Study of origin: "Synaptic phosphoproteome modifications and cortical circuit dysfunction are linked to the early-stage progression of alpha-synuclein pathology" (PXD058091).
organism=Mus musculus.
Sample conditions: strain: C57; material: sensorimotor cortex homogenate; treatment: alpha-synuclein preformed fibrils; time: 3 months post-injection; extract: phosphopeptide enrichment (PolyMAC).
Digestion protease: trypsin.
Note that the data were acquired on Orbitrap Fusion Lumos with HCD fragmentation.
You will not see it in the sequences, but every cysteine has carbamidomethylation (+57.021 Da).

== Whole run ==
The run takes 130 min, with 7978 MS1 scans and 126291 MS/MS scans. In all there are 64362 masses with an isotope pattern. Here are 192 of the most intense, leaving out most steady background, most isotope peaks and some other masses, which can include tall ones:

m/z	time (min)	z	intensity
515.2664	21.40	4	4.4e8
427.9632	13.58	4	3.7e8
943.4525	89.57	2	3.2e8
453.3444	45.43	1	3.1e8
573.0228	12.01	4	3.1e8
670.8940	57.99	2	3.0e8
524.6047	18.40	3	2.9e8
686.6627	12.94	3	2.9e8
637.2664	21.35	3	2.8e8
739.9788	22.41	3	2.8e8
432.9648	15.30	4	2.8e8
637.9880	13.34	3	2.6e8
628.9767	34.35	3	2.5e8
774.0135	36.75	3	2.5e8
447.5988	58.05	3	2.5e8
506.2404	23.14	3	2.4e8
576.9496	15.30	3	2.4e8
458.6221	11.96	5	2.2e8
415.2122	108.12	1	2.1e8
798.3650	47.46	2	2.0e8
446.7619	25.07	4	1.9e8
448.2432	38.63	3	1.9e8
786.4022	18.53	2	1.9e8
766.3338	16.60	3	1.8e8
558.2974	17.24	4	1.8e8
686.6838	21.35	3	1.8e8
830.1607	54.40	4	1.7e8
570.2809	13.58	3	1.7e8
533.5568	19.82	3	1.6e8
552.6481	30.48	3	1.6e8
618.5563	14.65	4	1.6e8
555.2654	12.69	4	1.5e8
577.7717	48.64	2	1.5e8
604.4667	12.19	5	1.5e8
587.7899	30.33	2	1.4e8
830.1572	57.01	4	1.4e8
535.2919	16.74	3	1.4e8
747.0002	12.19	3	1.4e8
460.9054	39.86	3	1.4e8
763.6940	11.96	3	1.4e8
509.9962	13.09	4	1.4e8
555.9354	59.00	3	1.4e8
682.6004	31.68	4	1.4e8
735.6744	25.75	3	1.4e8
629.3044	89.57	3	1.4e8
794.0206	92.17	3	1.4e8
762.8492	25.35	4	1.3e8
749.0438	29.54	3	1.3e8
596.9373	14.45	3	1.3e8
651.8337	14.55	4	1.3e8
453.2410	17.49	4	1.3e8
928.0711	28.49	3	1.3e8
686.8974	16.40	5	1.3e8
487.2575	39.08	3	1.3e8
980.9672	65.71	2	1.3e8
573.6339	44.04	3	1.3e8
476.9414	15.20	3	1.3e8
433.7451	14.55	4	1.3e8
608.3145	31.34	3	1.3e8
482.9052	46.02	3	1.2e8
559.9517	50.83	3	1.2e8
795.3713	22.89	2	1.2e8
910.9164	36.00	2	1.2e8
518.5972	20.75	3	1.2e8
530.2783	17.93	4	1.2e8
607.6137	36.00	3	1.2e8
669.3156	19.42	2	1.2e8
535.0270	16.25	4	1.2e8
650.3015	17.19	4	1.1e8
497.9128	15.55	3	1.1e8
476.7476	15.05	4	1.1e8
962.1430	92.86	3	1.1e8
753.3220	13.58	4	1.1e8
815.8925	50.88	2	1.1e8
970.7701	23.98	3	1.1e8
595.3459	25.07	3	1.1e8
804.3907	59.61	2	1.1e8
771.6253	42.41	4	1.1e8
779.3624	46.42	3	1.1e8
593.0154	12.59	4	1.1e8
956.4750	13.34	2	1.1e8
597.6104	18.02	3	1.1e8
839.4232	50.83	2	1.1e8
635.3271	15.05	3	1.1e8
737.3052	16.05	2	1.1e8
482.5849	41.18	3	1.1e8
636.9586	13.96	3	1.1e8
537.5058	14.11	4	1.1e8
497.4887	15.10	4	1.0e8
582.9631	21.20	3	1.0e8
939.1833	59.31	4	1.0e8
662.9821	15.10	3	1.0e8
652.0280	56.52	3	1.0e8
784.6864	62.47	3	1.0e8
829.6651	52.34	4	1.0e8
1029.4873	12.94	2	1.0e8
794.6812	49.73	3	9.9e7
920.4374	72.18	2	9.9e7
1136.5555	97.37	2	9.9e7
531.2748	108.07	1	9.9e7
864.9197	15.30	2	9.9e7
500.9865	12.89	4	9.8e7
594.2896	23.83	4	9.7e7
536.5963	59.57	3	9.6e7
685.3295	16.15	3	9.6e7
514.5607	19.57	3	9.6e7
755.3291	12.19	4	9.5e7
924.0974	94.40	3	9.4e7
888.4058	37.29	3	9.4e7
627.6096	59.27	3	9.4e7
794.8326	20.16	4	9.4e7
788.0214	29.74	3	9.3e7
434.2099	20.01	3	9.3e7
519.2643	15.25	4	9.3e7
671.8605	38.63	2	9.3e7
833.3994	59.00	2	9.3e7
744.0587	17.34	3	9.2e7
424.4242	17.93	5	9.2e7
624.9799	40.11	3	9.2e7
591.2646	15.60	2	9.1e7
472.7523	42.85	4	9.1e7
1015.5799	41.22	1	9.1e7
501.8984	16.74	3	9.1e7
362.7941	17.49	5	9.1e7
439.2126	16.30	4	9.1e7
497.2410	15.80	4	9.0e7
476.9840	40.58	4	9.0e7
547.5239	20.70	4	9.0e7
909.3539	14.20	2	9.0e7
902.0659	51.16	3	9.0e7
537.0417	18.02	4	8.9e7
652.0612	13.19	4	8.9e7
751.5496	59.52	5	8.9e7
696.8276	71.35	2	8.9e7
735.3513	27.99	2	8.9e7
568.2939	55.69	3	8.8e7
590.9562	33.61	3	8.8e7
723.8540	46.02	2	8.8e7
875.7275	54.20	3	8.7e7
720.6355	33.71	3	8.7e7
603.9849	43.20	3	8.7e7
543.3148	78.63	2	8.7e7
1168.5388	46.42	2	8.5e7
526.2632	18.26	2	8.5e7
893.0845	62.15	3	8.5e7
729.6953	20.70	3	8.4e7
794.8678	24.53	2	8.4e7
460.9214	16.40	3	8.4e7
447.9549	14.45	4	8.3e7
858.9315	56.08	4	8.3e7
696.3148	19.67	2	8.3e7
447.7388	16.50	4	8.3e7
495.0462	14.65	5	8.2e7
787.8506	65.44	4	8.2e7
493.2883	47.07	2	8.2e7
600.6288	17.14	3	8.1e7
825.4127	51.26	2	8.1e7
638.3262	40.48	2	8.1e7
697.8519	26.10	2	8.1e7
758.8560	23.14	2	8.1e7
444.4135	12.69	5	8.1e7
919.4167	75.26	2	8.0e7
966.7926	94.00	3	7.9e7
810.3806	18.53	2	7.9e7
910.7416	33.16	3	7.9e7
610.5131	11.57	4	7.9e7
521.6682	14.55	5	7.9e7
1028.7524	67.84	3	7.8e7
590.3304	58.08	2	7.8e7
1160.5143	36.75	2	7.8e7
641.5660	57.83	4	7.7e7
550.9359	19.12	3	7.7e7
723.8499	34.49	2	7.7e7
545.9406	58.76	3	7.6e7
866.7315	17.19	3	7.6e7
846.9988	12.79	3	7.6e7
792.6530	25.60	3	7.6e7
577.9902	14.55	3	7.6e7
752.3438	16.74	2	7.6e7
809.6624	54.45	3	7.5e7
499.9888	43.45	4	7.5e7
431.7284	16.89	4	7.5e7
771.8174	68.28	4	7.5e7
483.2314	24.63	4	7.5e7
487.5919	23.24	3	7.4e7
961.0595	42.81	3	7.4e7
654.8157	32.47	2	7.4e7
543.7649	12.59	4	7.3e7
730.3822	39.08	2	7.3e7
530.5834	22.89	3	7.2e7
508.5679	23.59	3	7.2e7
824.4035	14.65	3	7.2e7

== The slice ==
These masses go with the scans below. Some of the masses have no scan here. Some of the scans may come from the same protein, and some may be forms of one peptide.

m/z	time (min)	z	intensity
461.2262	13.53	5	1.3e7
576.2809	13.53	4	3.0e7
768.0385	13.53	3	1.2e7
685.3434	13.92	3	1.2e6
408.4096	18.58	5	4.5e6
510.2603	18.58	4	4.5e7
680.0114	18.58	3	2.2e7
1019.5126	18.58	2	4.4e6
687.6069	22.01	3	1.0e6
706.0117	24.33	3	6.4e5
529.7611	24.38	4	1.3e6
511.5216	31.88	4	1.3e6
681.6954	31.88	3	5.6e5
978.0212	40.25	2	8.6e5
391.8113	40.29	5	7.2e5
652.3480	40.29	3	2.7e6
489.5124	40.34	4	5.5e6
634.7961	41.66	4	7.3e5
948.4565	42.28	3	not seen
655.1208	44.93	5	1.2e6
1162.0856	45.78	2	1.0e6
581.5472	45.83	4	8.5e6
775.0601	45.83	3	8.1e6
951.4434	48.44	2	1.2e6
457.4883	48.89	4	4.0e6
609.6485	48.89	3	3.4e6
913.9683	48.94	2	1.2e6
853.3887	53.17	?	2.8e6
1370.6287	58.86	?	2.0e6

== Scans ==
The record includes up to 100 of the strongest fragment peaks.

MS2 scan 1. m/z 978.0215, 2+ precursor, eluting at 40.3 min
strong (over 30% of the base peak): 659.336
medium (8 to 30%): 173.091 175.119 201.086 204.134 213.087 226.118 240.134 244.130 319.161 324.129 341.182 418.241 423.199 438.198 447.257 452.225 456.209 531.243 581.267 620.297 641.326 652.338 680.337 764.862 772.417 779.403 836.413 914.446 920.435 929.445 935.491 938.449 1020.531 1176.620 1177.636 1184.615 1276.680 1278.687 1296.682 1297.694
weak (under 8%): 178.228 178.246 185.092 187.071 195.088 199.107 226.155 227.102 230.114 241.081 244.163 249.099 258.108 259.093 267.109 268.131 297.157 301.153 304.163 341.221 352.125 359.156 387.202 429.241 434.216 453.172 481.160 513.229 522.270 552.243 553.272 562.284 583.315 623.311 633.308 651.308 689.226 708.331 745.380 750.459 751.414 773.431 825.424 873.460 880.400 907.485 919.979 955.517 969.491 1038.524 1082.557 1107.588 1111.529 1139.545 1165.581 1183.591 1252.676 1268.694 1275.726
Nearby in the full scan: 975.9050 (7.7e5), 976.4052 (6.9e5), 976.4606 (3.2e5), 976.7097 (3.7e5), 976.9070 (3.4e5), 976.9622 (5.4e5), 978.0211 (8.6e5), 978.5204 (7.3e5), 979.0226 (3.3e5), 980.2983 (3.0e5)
Ions assigned:
mz,ion
204.134,y2
319.161,y3
447.257,y4
562.284,y5
659.336,y6
772.417,y7
873.460,y8
1020.531,y9
1176.620,y11
452.225,b4
581.267,b5
680.337,b6
779.403,b7
836.413,b8
935.491,b9
1082.557,b10
1183.591,b11
1296.682,b12
301.153,y3-H2O
429.241,y4-H2O
641.326,y6-H2O
240.134,b2-H2O
297.157,b3-H2O
434.216,b4-H2O
1165.581,b11-H2O
1278.687,b12-H2O
553.272,a5
652.338,a6
1268.694,a12
969.491,precursor-NH3++
185.092,int. PD-CO
187.071,int. EG
195.088,int. GH
213.087,int. PD
244.130,int. DK
249.099,int. HE-H2O
267.109,int. HE
304.163,int. GVF
324.129,int. EGH
341.182,int. PDK
359.156,int. DKD
423.199,int. GHEV
453.172,int. EGHE
456.209,int. PDKD
513.229,int. PDKDG
1297.694,b12 13C
Best match: KEGHEVVGVFTIPDKDGK, probability 99%
Protein: Cytosolic 10-formyltetrahydrofolate dehydrogenase (Aldh1l1, Q8R0Y6)

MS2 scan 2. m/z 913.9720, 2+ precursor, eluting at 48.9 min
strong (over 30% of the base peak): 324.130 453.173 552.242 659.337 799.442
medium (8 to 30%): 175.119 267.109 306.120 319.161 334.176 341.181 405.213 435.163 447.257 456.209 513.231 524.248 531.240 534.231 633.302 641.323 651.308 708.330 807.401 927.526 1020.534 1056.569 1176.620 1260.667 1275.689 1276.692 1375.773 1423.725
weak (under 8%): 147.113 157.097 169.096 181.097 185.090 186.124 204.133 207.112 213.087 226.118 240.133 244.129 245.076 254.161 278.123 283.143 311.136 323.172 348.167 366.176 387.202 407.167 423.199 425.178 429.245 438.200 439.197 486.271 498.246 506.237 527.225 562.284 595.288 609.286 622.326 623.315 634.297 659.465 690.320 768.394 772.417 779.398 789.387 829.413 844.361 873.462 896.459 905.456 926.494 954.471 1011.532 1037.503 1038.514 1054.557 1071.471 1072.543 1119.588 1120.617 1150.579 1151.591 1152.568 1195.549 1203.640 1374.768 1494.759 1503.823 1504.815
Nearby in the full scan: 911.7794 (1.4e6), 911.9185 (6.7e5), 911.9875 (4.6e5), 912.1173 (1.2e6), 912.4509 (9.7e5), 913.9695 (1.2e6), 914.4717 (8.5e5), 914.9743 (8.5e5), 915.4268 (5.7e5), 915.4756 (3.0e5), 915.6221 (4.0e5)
Compared with scan 1, this peptide measures about 128.10 Da lighter. Recurring here: scan 1's y3, y4, y5, y6, y7, y8, y9 and y11. Shifted by that mass: that scan's b4 to 324.130 (b3 here), b5 to 453.173 (b4 here), b6 to 552.242 (b5 here), b7 to 651.308 (b6 here), b8 to 708.330 (b7 here).
Ions assigned:
mz,ion
147.113,y1
204.133,y2
319.161,y3
447.257,y4
562.284,y5
659.337,y6
772.417,y7
873.462,y8
1020.534,y9
1119.588,y10
1176.620,y11
1275.689,y12
1374.768,y13
1503.823,y14
324.130,b3
453.173,b4
552.242,b5
651.308,b6
708.330,b7
807.401,b8
954.471,b9
186.124,y2-H2O
429.245,y4-H2O
641.323,y6-H2O
306.120,b3-H2O
435.163,b4-H2O
534.231,b5-H2O
633.302,b6-H2O
690.320,b7-H2O
789.387,b8-H2O
1037.503,b10-H2O
1150.579,b11-H2O
425.178,a4
524.248,a5
623.315,a6
905.456,precursor-NH3++
157.097,int. VG
185.090,int. PD-CO
213.087,int. PD
244.129,int. DK
267.109,int. HE
341.181,int. PDK
348.167,int. HEV-H2O
366.176,int. HEV
405.213,int. GVFT
423.199,int. GHEV
456.209,int. PDKD
513.231,int. PDKDG
1038.514,b10-H2O 13C
1151.591,b11-H2O 13C
1276.692,y12 13C
1504.815,y14 13C
Best match: EGHEVVGVFTIPDKDGK, probability 99%
Protein: Cytosolic 10-formyltetrahydrofolate dehydrogenase (Aldh1l1, Q8R0Y6)

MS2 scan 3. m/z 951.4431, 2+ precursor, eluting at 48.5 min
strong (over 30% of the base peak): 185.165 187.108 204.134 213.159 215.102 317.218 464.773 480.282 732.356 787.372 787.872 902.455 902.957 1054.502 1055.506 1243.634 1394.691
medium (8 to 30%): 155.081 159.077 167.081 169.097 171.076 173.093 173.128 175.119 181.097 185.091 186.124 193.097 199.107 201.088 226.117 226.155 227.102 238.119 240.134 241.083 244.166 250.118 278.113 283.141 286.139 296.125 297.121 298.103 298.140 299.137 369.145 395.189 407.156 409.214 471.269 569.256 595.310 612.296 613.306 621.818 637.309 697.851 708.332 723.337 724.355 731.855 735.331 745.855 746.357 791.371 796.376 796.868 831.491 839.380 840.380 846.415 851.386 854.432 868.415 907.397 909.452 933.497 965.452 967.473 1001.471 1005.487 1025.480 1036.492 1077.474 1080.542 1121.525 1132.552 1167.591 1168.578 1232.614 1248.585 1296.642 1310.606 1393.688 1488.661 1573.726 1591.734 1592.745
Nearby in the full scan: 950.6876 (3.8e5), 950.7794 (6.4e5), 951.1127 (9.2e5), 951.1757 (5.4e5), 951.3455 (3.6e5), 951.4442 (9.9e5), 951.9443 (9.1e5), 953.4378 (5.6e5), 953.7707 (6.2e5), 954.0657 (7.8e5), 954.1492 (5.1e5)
Ions assigned:
mz,ion
204.134,y2
317.218,y3
480.282,y4
595.310,y5
724.355,y6
839.380,y7
967.473,y8
1054.502,y9
1167.591,y10
1296.642,y11
1393.688,y12
213.159,b2
186.124,y2-H2O
187.108,y2-NH3
1036.492,y9-H2O
731.855,y13-H3PO4++
1591.734,y14-H3PO4
796.376,y14-H3PO4++
185.165,a2
902.455,precursor-H3PO4++
840.380,y7 13C
1055.506,y9 13C
1394.691,y12 13C
1592.745,y14-H3PO4 13C
Best match: IVES[Phospho]PELSKDEDYLGK, probability 99%
Protein: SEC23-interacting protein (Sec23ip, G3X928)

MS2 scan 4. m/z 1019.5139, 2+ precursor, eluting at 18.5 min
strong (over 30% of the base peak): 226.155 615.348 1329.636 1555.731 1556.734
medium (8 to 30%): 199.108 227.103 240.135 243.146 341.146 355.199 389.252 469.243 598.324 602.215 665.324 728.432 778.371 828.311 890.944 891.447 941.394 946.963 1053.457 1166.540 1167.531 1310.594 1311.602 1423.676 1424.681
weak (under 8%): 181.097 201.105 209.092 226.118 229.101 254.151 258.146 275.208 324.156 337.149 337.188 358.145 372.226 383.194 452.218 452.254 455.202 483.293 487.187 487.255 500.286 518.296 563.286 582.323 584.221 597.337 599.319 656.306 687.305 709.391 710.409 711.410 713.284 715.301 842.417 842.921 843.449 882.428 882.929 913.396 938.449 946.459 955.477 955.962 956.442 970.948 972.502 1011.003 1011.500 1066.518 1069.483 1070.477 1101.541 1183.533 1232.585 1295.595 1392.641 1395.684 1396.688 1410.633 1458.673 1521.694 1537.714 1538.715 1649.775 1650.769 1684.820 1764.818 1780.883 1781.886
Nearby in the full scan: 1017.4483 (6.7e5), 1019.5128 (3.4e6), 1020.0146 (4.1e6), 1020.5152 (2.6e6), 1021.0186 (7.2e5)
Ions assigned:
mz,ion
275.208,y2
389.252,y3
518.296,y4
615.348,y5
728.432,y6
843.449,y7
972.502,y8
1101.541,y9
1232.585,y10
1329.636,y11
665.324,y11++
1458.673,y12
1555.731,y13
778.371,y13++
842.417,y14++
1780.883,y15
890.944,y15++
258.146,b2
355.199,b3
483.293,b4
709.391,b6
469.243,b8++
1066.518,b9
1310.594,b11
1423.676,b12
1649.775,b14
946.459,b16++
372.226,y3-NH3
500.286,y4-H2O
597.337,y5-H2O
598.324,y5-NH3
711.410,y6-NH3
1537.714,y13-H2O
1538.715,y13-NH3
946.963,y16-NH3++
240.135,b2-H2O
337.188,b3-H2O
1395.684,a12
1011.003,precursor-NH3++
199.108,int. EP-CO
201.105,int. PM-CO
209.092,int. EP-H2O
226.155,int. PK
227.103,int. EP
229.101,int. PM
243.146,int. NK
324.156,int. PEP
341.146,int. PEN
358.145,int. EPM
452.254,int. EPKP
487.187,int. EPME
602.215,int. PMEED
713.284,int. PEPMEE
715.301,int. PMEEDL
842.921,y14++ 13C
891.447,y15++ 13C
1011.500,precursor-NH3++ 13C
1311.602,b11 13C
1396.688,a12 13C
1424.681,b12 13C
1556.734,y13 13C
1650.769,b14 13C
1781.886,y15 13C
Best match: KEPKPEPMEEDLPENKK, probability 99%
Protein: Stress-induced-phosphoprotein 1 (Stip1, Q60864)

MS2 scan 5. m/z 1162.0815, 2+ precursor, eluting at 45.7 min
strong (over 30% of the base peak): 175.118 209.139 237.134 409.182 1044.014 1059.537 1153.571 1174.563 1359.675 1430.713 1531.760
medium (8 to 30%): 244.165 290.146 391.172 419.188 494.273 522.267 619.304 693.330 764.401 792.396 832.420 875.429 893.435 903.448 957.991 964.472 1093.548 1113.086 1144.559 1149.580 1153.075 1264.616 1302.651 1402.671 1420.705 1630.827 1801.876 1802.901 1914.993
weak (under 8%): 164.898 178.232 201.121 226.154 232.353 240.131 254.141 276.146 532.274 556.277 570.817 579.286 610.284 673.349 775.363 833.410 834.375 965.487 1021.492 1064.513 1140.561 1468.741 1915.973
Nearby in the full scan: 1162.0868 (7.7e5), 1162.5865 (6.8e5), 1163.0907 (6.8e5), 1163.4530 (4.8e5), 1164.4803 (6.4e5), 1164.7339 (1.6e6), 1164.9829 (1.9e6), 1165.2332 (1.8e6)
Ions assigned:
mz,ion
175.118,y1
290.146,y2
419.188,y3
532.274,y4
619.304,y5
832.420,y7
903.448,y8
1059.537,y10
1174.563,y11
1302.651,y12
1359.675,y13
1430.713,y14
1531.760,y15
1630.827,y16
1801.876,y18
1914.993,y19
957.991,y19++
1044.014,y21++
1093.548,y22++
237.134,b2
409.182,b4
522.267,b5
579.286,b6
693.330,b7
792.396,b8
893.435,b9
964.472,b10
1021.492,b11
1149.580,b12
1264.616,b13
1420.705,b15
276.146,b3-H2O
391.172,b4-H2O
775.363,b8-NH3
875.429,b9-H2O
209.139,a2
764.401,a8
1153.075,precursor-H2O++
1153.571,precursor-NH3++
201.121,int. VT
Best match: HVGDLGNVTAGKDGVANVSIEDR, probability 90%
Protein: Superoxide dismutase [Cu-Zn] (Sod1, P08228)

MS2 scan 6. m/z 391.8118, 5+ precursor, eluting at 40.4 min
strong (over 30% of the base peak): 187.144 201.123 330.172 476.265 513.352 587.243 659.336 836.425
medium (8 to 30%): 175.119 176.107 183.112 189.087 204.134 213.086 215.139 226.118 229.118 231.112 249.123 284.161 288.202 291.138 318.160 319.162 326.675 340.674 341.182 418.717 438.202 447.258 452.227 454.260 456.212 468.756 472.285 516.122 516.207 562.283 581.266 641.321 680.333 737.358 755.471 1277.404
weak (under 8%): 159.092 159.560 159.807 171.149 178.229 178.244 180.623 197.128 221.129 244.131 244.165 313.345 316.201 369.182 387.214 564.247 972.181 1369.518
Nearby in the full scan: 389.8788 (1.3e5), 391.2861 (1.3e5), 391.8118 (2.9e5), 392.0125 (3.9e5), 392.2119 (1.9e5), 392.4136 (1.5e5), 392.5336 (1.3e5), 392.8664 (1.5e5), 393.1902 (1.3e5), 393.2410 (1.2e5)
The same neutral mass as scan 1, at another charge and at about the same time. Recurring here: that scan's b5, b6, b8, y2, y3, y4, y5 and y6.
Ions assigned:
mz,ion
204.134,y2
319.162,y3
447.258,y4
562.283,y5
659.336,y6
330.172,y6++
452.227,b4
581.266,b5
291.138,b5++
680.333,b6
340.674,b6++
836.425,b8
418.717,b8++
641.321,y6-H2O
564.247,b5-NH3
341.182,int. PDK
456.212,int. PDKD
Best match: KEGHEVVGVFTIPDKDGK, probability 98%
Protein: Cytosolic 10-formyltetrahydrofolate dehydrogenase (Aldh1l1, Q8R0Y6)

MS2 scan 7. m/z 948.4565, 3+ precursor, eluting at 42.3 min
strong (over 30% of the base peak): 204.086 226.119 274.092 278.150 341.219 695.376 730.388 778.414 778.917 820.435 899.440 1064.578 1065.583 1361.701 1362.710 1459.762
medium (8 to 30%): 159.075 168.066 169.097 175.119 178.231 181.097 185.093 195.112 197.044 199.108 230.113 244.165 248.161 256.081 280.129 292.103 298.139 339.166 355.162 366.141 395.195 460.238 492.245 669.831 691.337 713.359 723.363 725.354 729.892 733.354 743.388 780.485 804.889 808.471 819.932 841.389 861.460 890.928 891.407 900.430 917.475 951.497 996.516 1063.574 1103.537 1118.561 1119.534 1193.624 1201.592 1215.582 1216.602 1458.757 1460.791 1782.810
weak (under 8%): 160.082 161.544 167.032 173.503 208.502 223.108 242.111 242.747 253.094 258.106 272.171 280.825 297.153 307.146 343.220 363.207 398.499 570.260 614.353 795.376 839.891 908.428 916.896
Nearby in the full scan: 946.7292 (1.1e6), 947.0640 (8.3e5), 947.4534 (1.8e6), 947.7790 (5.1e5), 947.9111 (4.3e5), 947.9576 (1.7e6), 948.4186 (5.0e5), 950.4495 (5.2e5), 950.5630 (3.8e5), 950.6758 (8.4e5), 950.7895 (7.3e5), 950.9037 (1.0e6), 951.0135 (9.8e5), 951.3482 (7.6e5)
Ions assigned: nothing assigned
Best match: unknown

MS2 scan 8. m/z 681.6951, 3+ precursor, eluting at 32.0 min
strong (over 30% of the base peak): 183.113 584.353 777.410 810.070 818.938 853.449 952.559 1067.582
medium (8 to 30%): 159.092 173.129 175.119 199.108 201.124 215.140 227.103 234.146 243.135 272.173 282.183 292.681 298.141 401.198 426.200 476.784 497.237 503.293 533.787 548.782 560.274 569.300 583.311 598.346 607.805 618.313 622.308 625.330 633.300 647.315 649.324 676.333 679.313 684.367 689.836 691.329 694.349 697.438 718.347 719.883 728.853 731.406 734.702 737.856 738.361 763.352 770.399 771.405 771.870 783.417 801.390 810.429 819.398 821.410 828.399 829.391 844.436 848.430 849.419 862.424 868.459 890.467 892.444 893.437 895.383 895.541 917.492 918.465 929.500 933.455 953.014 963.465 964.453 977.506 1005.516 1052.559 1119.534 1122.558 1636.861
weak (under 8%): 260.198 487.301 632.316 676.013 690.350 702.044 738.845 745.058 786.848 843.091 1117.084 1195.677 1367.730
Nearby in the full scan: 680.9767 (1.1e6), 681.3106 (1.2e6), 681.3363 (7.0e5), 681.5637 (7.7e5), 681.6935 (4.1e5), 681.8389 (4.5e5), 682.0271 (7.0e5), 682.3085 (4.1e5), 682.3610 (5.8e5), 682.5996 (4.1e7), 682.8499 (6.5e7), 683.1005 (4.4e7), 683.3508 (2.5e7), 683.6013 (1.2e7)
Ions assigned:
mz,ion
260.198,y2
929.500,y8
533.787,y9++
679.313,b5
849.419,b7
977.506,b8
622.308,b10++
771.870,b13++
828.399,b14++
892.444,b15++
548.782,b9-H2O++
649.324,b11-NH3++
763.352,b13-NH3++
819.398,b14-H2O++
676.013,precursor-NH3+++
Best match: RTYEEGLKHEANNLQLK, probability 90%
Protein: Stress-induced-phosphoprotein 1 (Stip1, Q60864)

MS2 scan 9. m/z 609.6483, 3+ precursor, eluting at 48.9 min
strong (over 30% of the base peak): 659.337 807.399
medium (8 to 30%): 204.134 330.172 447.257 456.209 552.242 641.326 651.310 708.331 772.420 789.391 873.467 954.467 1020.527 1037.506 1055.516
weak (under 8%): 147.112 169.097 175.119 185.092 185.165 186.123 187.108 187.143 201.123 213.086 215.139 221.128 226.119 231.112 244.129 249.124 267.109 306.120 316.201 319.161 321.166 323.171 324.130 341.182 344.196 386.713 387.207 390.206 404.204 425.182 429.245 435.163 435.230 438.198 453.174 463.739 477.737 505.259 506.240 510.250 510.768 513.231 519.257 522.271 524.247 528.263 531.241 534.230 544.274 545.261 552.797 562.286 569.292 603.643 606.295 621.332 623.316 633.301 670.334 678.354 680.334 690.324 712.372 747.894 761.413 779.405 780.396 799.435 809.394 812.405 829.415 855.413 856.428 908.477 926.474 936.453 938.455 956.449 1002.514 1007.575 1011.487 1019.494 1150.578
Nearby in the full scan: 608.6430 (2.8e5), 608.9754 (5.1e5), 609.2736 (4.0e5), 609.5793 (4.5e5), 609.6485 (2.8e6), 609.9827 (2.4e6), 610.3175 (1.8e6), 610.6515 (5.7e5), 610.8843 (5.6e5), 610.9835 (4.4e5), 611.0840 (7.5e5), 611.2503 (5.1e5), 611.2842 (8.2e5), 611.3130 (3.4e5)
The same neutral mass as scan 2, at another charge and at about the same time. Recurring here: scan 2's y2, y3, y4, y5, y6, y7, y8 and y9.
Ions assigned:
mz,ion
147.112,y1
204.134,y2
319.161,y3
447.257,y4
562.286,y5
659.337,y6
330.172,y6++
772.420,y7
386.713,y7++
873.467,y8
1020.527,y9
510.768,y9++
324.130,b3
453.174,b4
552.242,b5
651.310,b6
708.331,b7
807.399,b8
404.204,b8++
954.467,b9
477.737,b9++
1055.516,b10
528.263,b10++
812.405,b15++
186.123,y2-H2O
187.108,y2-NH3
429.245,y4-H2O
544.274,y5-H2O
545.261,y5-NH3
641.326,y6-H2O
321.166,y6-H2O++
306.120,b3-H2O
435.163,b4-H2O
534.230,b5-H2O
633.301,b6-H2O
690.324,b7-H2O
789.391,b8-H2O
936.453,b9-H2O
1037.506,b10-H2O
519.257,b10-H2O++
524.247,a5
623.316,a6
680.334,a7
779.405,a8
926.474,a9
603.643,precursor-H2O+++
185.092,int. PD-CO
187.143,int. TI-CO
213.086,int. PD
215.139,int. TI
221.128,int. FT-CO
231.112,int. FT-H2O
244.129,int. DK
249.124,int. FT
267.109,int. HE
341.182,int. PDK
456.209,int. PDKD
513.231,int. PDKDG
Best match: EGHEVVGVFTIPDKDGK, probability 99%
Protein: Cytosolic 10-formyltetrahydrofolate dehydrogenase (Aldh1l1, Q8R0Y6)

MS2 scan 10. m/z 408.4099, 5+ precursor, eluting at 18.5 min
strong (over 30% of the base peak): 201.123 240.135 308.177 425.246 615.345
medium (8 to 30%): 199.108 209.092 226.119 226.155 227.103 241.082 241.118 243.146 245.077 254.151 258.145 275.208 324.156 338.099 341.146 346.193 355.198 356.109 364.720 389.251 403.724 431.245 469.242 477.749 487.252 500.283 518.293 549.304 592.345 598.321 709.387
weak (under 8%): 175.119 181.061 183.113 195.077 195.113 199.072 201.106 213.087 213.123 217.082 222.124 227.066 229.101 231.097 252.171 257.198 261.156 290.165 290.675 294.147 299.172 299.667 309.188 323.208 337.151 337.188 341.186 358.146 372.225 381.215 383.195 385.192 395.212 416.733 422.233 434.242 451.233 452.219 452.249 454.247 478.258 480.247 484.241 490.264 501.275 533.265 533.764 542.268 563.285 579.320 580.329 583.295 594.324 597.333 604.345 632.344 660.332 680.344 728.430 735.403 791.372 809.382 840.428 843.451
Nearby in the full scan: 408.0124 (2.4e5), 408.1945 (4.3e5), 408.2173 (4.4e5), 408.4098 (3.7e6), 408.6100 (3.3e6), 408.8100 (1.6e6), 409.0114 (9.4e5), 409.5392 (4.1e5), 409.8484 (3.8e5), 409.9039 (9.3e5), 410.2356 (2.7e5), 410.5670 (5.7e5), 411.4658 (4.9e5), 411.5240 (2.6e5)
Same neutral mass as scan 4, in a different charge state and at about the same time. Recurring here: scan 4's b6, b8++, y2, y3, y4, y5, y6 and y7.
Ions assigned:
mz,ion
275.208,y2
389.251,y3
518.293,y4
615.345,y5
308.177,y5++
728.430,y6
364.720,y6++
843.451,y7
422.233,y7++
258.145,b2
355.198,b3
290.675,b5++
709.387,b6
403.724,b7++
469.242,b8++
533.764,b9++
257.198,y2-H2O
372.225,y3-NH3
500.283,y4-H2O
597.333,y5-H2O
598.321,y5-NH3
299.172,y5-H2O++
299.667,y5-NH3++
477.749,y8-H2O++
542.268,y9-H2O++
240.135,b2-H2O
241.118,b2-NH3
337.188,b3-H2O
346.193,b6-H2O++
395.212,b7-NH3++
199.108,int. EP-CO
201.106,int. PM-CO
209.092,int. EP-H2O
217.082,int. ED-CO
226.155,int. PK
227.066,int. ED-H2O
227.103,int. EP
229.101,int. PM
243.146,int. NK
245.077,int. ED
323.208,int. PKP
324.156,int. PEP
341.146,int. PEN
358.146,int. EPM
452.249,int. EPKP
549.304,int. PKPEP
680.344,int. PKPEPM
Best match: KEPKPEPMEEDLPENKK, probability 99%
Protein: Stress-induced-phosphoprotein 1 (Stip1, Q60864)

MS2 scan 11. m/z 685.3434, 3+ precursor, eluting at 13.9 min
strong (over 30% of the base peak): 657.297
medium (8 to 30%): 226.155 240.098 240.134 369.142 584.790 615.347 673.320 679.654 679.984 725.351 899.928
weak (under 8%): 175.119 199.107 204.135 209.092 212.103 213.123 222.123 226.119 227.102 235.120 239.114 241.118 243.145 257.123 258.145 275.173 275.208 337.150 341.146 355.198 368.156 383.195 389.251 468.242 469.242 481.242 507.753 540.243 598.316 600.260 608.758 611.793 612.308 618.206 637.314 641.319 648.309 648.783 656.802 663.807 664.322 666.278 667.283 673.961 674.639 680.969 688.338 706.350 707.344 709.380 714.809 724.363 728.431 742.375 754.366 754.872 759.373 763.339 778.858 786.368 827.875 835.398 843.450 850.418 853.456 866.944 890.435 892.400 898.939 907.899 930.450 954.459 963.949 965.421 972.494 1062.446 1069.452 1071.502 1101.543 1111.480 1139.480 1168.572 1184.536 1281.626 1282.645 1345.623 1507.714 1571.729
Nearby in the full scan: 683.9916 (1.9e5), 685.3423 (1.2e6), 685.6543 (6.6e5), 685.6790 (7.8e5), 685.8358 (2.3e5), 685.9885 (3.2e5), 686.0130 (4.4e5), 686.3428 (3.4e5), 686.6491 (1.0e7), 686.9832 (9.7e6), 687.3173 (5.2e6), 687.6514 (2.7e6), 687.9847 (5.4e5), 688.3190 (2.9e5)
Relative to scan 4, the neutral mass is about 16.00 Da heavier. Shared peaks include scan 4's b3, y2, y3, y5, y6, y7, y8 and y9. Shifted by that mass, divided by the ion's charge: that scan's b16++ to 954.459, y11 to 1345.623, y11++ to 673.320, y13 to 1571.729, y13++ to 786.368.
Ions assigned:
mz,ion
275.208,y2
389.251,y3
615.347,y5
728.431,y6
843.450,y7
972.494,y8
1101.543,y9
1345.623,y11
673.320,y11++
1571.729,y13
786.368,y13++
850.418,y14++
898.939,y15++
258.145,b2
355.198,b3
954.459,b16++
598.316,y5-NH3
1281.626,y11-CH4SO
641.319,y11-CH4SO++
754.366,y13-CH4SO++
866.944,y15-CH4SO++
890.435,y15-NH3++
240.134,b2-H2O
241.118,b2-NH3
468.242,b8-H2O++
341.146,int. PEN
469.242,int. PENK
618.206,int. PM[Oxidation]EED
754.872,y13-CH4SO++ 13C
Best match: KEPKPEPM[Oxidation]EEDLPENKK, probability 99%
Protein: Stress-induced-phosphoprotein 1 (Stip1, Q60864)

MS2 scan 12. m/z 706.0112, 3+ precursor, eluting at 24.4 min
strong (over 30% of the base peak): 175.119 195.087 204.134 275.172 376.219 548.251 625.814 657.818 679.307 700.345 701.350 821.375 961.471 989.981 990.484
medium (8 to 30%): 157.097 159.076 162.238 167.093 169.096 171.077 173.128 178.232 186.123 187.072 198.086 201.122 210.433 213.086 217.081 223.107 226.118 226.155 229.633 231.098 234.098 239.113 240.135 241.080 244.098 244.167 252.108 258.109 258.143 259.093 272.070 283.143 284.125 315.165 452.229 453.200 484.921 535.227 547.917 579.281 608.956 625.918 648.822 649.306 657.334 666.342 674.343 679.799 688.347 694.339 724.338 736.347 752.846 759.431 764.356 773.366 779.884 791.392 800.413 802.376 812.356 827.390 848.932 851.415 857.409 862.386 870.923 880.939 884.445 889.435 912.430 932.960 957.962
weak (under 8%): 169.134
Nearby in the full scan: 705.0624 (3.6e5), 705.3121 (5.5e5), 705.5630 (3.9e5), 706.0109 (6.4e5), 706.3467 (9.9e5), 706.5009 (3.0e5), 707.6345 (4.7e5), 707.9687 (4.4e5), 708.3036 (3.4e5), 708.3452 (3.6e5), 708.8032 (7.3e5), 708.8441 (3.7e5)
Ions assigned:
mz,ion
204.134,y2
275.172,y3
376.219,y4
759.431,y8
791.392,y15++
848.932,y16++
884.445,y17++
932.960,y18++
961.471,y19++
989.981,y20++
195.087,b2
252.108,b3
535.227,b6
679.307,b13++
764.356,b15++
821.375,b16++
870.923,b17++
186.123,y2-H2O
258.143,y3-NH3
229.633,y5-NH3++
315.165,y7-NH3++
234.098,b3-H2O
812.356,b16-H2O++
862.386,b17-NH3++
912.430,b18-H2O++
167.093,a2
700.345,precursor-NH3+++
226.118,int. GPA
284.125,int. PAD
990.484,y20++ 13C
Best match: HGGPADEERHVGDLGNVTAGK, probability 99%
Protein: Superoxide dismutase [Cu-Zn] (Sod1, P08228)

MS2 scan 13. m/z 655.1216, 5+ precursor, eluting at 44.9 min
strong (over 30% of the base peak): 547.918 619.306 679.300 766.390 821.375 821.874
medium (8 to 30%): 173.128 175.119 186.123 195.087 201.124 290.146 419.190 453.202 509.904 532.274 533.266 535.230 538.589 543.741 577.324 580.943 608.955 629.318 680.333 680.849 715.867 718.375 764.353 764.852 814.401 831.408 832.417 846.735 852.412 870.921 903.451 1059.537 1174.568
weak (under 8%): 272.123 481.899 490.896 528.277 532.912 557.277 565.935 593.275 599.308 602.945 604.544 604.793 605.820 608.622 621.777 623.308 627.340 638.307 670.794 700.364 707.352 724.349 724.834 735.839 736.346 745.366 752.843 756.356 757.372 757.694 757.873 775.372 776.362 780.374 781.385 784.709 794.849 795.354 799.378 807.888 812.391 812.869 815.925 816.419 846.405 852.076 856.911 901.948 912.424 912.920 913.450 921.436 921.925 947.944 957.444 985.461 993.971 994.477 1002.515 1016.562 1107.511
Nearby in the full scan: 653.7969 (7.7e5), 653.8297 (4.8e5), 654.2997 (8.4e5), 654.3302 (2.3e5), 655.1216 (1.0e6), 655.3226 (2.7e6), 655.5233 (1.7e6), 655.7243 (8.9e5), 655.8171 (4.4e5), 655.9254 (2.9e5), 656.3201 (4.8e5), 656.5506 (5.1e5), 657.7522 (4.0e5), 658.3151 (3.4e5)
Relative to scan 5, the neutral mass is about 948.42 Da heavier. Shared peaks include scan 5's y2, y3, y4, y5, y7, y8, y10 and y11.
Ions assigned:
mz,ion
175.119,y1
290.146,y2
419.190,y3
532.274,y4
619.306,y5
718.375,y6
832.417,y7
903.451,y8
1002.515,y9
1059.537,y10
1174.568,y11
715.867,y14++
766.390,y15++
815.925,y16++
195.087,b2
535.230,b6
543.741,b10++
593.275,b11++
679.300,b13++
453.202,b13+++
735.839,b14++
490.896,b14+++
764.353,b15++
509.904,b15+++
821.375,b16++
547.918,b16+++
580.943,b17+++
921.436,b18++
638.307,b19+++
985.461,b20++
852.076,b26+++
700.364,y6-H2O
814.401,y7-H2O
707.352,y14-NH3++
757.873,y15-NH3++
912.424,b18-H2O++
912.920,b18-NH3++
947.944,b19-H2O++
173.128,int. VT-CO
186.123,int. GK
201.124,int. VT
272.123,int. VGD
736.346,b14++ 13C
764.852,b15++ 13C
816.419,y16++ 13C
821.874,b16++ 13C
852.412,b26+++ 13C
Best match: HGGPADEERHVGDLGNVTAGKDGVANVSIEDR, probability 99%
Protein: Superoxide dismutase [Cu-Zn] (Sod1, P08228)

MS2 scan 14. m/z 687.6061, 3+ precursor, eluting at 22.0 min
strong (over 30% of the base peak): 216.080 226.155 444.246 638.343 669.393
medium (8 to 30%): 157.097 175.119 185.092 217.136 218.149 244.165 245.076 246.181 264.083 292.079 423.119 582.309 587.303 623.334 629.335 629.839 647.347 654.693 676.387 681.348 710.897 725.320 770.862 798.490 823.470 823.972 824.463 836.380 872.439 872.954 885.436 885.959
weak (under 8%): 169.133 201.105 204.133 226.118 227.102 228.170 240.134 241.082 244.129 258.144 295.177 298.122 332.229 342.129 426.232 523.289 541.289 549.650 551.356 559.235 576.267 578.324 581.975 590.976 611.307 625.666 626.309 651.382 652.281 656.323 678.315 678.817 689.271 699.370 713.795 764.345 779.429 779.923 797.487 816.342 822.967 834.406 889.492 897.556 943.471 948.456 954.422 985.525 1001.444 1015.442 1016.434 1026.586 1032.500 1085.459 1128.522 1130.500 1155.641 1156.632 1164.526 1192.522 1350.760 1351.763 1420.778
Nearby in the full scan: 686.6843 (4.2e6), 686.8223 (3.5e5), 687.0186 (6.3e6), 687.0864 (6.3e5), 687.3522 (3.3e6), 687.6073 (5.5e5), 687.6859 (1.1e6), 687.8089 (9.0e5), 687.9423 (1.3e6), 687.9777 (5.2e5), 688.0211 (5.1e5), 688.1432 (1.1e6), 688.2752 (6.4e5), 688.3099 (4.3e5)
Ions assigned:
mz,ion
246.181,y2
587.303,y5
292.079,b2
423.119,b3
228.170,y2-H2O
656.323,y6-H3PO4
770.862,y13-H3PO4++
836.380,y14-H3PO4++
264.083,a2
Best match: CMMAQYNRHDS[Phospho]PEDVK, probability 50%
Protein: Stress-induced-phosphoprotein 1 (Stip1, Q60864), if the peptide is right

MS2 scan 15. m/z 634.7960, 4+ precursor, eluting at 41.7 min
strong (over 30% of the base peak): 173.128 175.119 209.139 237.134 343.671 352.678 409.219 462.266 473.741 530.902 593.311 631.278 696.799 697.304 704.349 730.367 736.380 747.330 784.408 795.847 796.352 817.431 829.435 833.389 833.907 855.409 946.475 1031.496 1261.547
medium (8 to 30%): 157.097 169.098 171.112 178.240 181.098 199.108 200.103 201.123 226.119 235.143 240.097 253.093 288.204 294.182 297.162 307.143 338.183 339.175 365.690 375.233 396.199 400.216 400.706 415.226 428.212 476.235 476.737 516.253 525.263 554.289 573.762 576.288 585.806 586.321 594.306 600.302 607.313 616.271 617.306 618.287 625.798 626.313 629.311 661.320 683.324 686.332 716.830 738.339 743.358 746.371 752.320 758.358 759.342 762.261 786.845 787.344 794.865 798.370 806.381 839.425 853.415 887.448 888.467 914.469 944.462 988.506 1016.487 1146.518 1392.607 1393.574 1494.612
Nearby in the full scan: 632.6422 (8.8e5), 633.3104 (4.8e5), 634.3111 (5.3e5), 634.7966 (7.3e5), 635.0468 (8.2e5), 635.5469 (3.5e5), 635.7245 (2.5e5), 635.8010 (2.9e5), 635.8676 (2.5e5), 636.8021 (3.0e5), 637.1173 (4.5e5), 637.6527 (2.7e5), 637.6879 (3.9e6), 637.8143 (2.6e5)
Ions assigned:
mz,ion
175.119,y1
288.204,y2
375.233,y3
462.266,y4
593.311,y5
297.162,y5++
730.367,y6
365.690,y6++
829.435,y7
415.226,y7++
944.462,y8
1031.496,y9
516.253,y9++
1146.518,y10
573.762,y10++
1261.547,y11
631.278,y11++
696.799,y12++
747.330,y13++
795.847,y14++
530.902,y14+++
201.123,b2
338.183,b3
576.288,b5
704.349,b6
352.678,b6++
817.431,b7
409.219,b7++
946.475,b8
473.741,b8++
786.845,y14-H2O++
787.344,y14-NH3++
686.332,b6-H2O
343.671,b6-H2O++
400.216,b7-H2O++
400.706,b7-NH3++
629.311,b11-H2O++
173.128,a2
171.112,int. PT-CO
181.098,int. PT-H2O
199.108,int. PT
209.139,int. VH-CO
237.134,int. VH
697.304,y12++ 13C
796.352,y14++ 13C
Best match: SLHHTQLEPTMDDSDVHMSSLR, probability 99%
Protein: WD repeat and SOCS box-containing protein 2 (Wsb2, O54929)

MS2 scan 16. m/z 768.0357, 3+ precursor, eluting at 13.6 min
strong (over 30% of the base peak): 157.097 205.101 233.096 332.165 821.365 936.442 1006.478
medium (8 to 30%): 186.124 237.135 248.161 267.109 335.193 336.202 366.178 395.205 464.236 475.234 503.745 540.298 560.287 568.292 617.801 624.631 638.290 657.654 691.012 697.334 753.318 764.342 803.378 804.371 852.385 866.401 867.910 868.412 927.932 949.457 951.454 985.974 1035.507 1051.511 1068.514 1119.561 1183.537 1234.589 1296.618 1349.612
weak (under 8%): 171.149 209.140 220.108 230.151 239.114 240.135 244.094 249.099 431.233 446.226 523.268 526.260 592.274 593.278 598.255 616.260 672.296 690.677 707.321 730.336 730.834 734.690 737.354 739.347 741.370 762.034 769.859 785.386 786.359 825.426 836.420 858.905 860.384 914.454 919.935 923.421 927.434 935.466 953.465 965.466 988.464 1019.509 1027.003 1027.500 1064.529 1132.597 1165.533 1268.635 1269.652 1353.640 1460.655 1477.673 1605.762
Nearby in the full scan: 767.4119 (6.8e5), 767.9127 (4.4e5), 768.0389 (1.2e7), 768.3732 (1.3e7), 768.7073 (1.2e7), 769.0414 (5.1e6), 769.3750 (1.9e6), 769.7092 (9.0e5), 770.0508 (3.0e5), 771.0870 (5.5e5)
Ions assigned:
mz,ion
248.161,y2
335.193,y3
464.236,y4
593.278,y5
707.321,y6
764.342,y7
821.365,y8
949.457,y9
475.234,y9++
1006.478,y10
503.745,y10++
1119.561,y11
560.287,y11++
1234.589,y12
617.801,y12++
1349.612,y13
1477.673,y14
739.347,y14++
1605.762,y15
803.378,y15++
867.910,y16++
936.442,y17++
985.974,y18++
657.654,y18+++
1035.507,y19++
690.677,y19+++
233.096,b2
332.165,b3
431.233,b4
568.292,b5
697.334,b6
825.426,b7
1068.514,b9
1183.537,b10
592.274,b10++
1296.618,b11
1353.640,b12
741.370,b13++
919.935,b17++
230.151,y2-H2O
446.226,y4-H2O
988.464,y10-H2O
1460.655,y14-NH3
730.336,y14-H2O++
730.834,y14-NH3++
858.905,y16-H2O++
927.434,y17-H2O++
927.932,y17-NH3++
1027.003,y19-NH3++
935.466,b8-H2O
1165.533,b10-H2O
205.101,a2
540.298,a5
1268.635,a11
762.034,precursor-H2O+++
186.124,int. GK
209.140,int. VH-CO
237.135,int. VH
239.114,int. HE-CO
244.094,int. QD
249.099,int. HE-H2O
267.109,int. HE
336.202,int. VVH
366.178,int. VHE
395.205,int. HEK
691.012,y19+++ 13C
868.412,y16++ 13C
1027.500,y19-NH3++ 13C
Best match: TMVVHEKQDDLGKGGNEESTK, probability 99%
Protein: Superoxide dismutase [Cu-Zn] (Sod1, P08228)

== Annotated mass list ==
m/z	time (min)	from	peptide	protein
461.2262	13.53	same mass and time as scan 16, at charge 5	TMVVHEKQDDLGKGGNEESTK	Sod1
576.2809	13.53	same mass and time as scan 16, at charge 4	TMVVHEKQDDLGKGGNEESTK	Sod1
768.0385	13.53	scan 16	TMVVHEKQDDLGKGGNEESTK	Sod1
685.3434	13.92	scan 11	KEPKPEPM[Oxidation]EEDLPENKK	Stip1
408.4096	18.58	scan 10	KEPKPEPMEEDLPENKK	Stip1
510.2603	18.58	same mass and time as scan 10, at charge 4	KEPKPEPMEEDLPENKK	Stip1
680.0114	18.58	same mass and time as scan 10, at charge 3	KEPKPEPMEEDLPENKK	Stip1
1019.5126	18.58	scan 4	KEPKPEPMEEDLPENKK	Stip1
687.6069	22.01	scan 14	CMMAQYNRHDS[Phospho]PEDVK (uncertain)	Stip1, if the peptide is right
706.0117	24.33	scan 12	HGGPADEERHVGDLGNVTAGK	Sod1
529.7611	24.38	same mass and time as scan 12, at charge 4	HGGPADEERHVGDLGNVTAGK	Sod1
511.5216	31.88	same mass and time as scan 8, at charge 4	RTYEEGLKHEANNLQLK	Stip1
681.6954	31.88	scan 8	RTYEEGLKHEANNLQLK	Stip1
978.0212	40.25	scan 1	KEGHEVVGVFTIPDKDGK	Aldh1l1
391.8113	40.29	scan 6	KEGHEVVGVFTIPDKDGK	Aldh1l1
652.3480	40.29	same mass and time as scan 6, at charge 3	KEGHEVVGVFTIPDKDGK	Aldh1l1
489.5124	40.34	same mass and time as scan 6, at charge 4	KEGHEVVGVFTIPDKDGK	Aldh1l1
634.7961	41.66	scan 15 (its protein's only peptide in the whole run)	SLHHTQLEPTMDDSDVHMSSLR	Wsb2 (rests on one peptide)
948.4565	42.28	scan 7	unlabelled	-
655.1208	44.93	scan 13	HGGPADEERHVGDLGNVTAGKDGVANVSIEDR	Sod1
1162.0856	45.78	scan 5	HVGDLGNVTAGKDGVANVSIEDR	Sod1
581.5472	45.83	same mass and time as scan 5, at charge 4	HVGDLGNVTAGKDGVANVSIEDR	Sod1
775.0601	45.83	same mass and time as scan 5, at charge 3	HVGDLGNVTAGKDGVANVSIEDR	Sod1
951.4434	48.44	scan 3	IVES[Phospho]PELSKDEDYLGK	Sec23ip
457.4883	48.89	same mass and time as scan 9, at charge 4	EGHEVVGVFTIPDKDGK	Aldh1l1
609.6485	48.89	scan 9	EGHEVVGVFTIPDKDGK	Aldh1l1
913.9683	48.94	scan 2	EGHEVVGVFTIPDKDGK	Aldh1l1
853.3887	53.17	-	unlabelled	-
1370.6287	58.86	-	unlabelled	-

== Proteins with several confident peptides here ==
- Scans 1, 2, 6 and 9: 2 peptides of Cytosolic 10-formyltetrahydrofolate dehydrogenase (Aldh1l1, Q8R0Y6). These scans cover residues 21-38 of its 902 residues.
- Scans 4, 8, 10 and 11: 2 peptides of Stress-induced-phosphoprotein 1 (Stip1, Q60864). These scans cover residues 93-109 and 207-223 of its 543 residues. Scan 14 may belong here too.
- Scans 5, 12, 13 and 16: 4 peptides of Superoxide dismutase [Cu-Zn] (Sod1, P08228). These scans cover residues 72-103 and 117-137 of its 154 residues.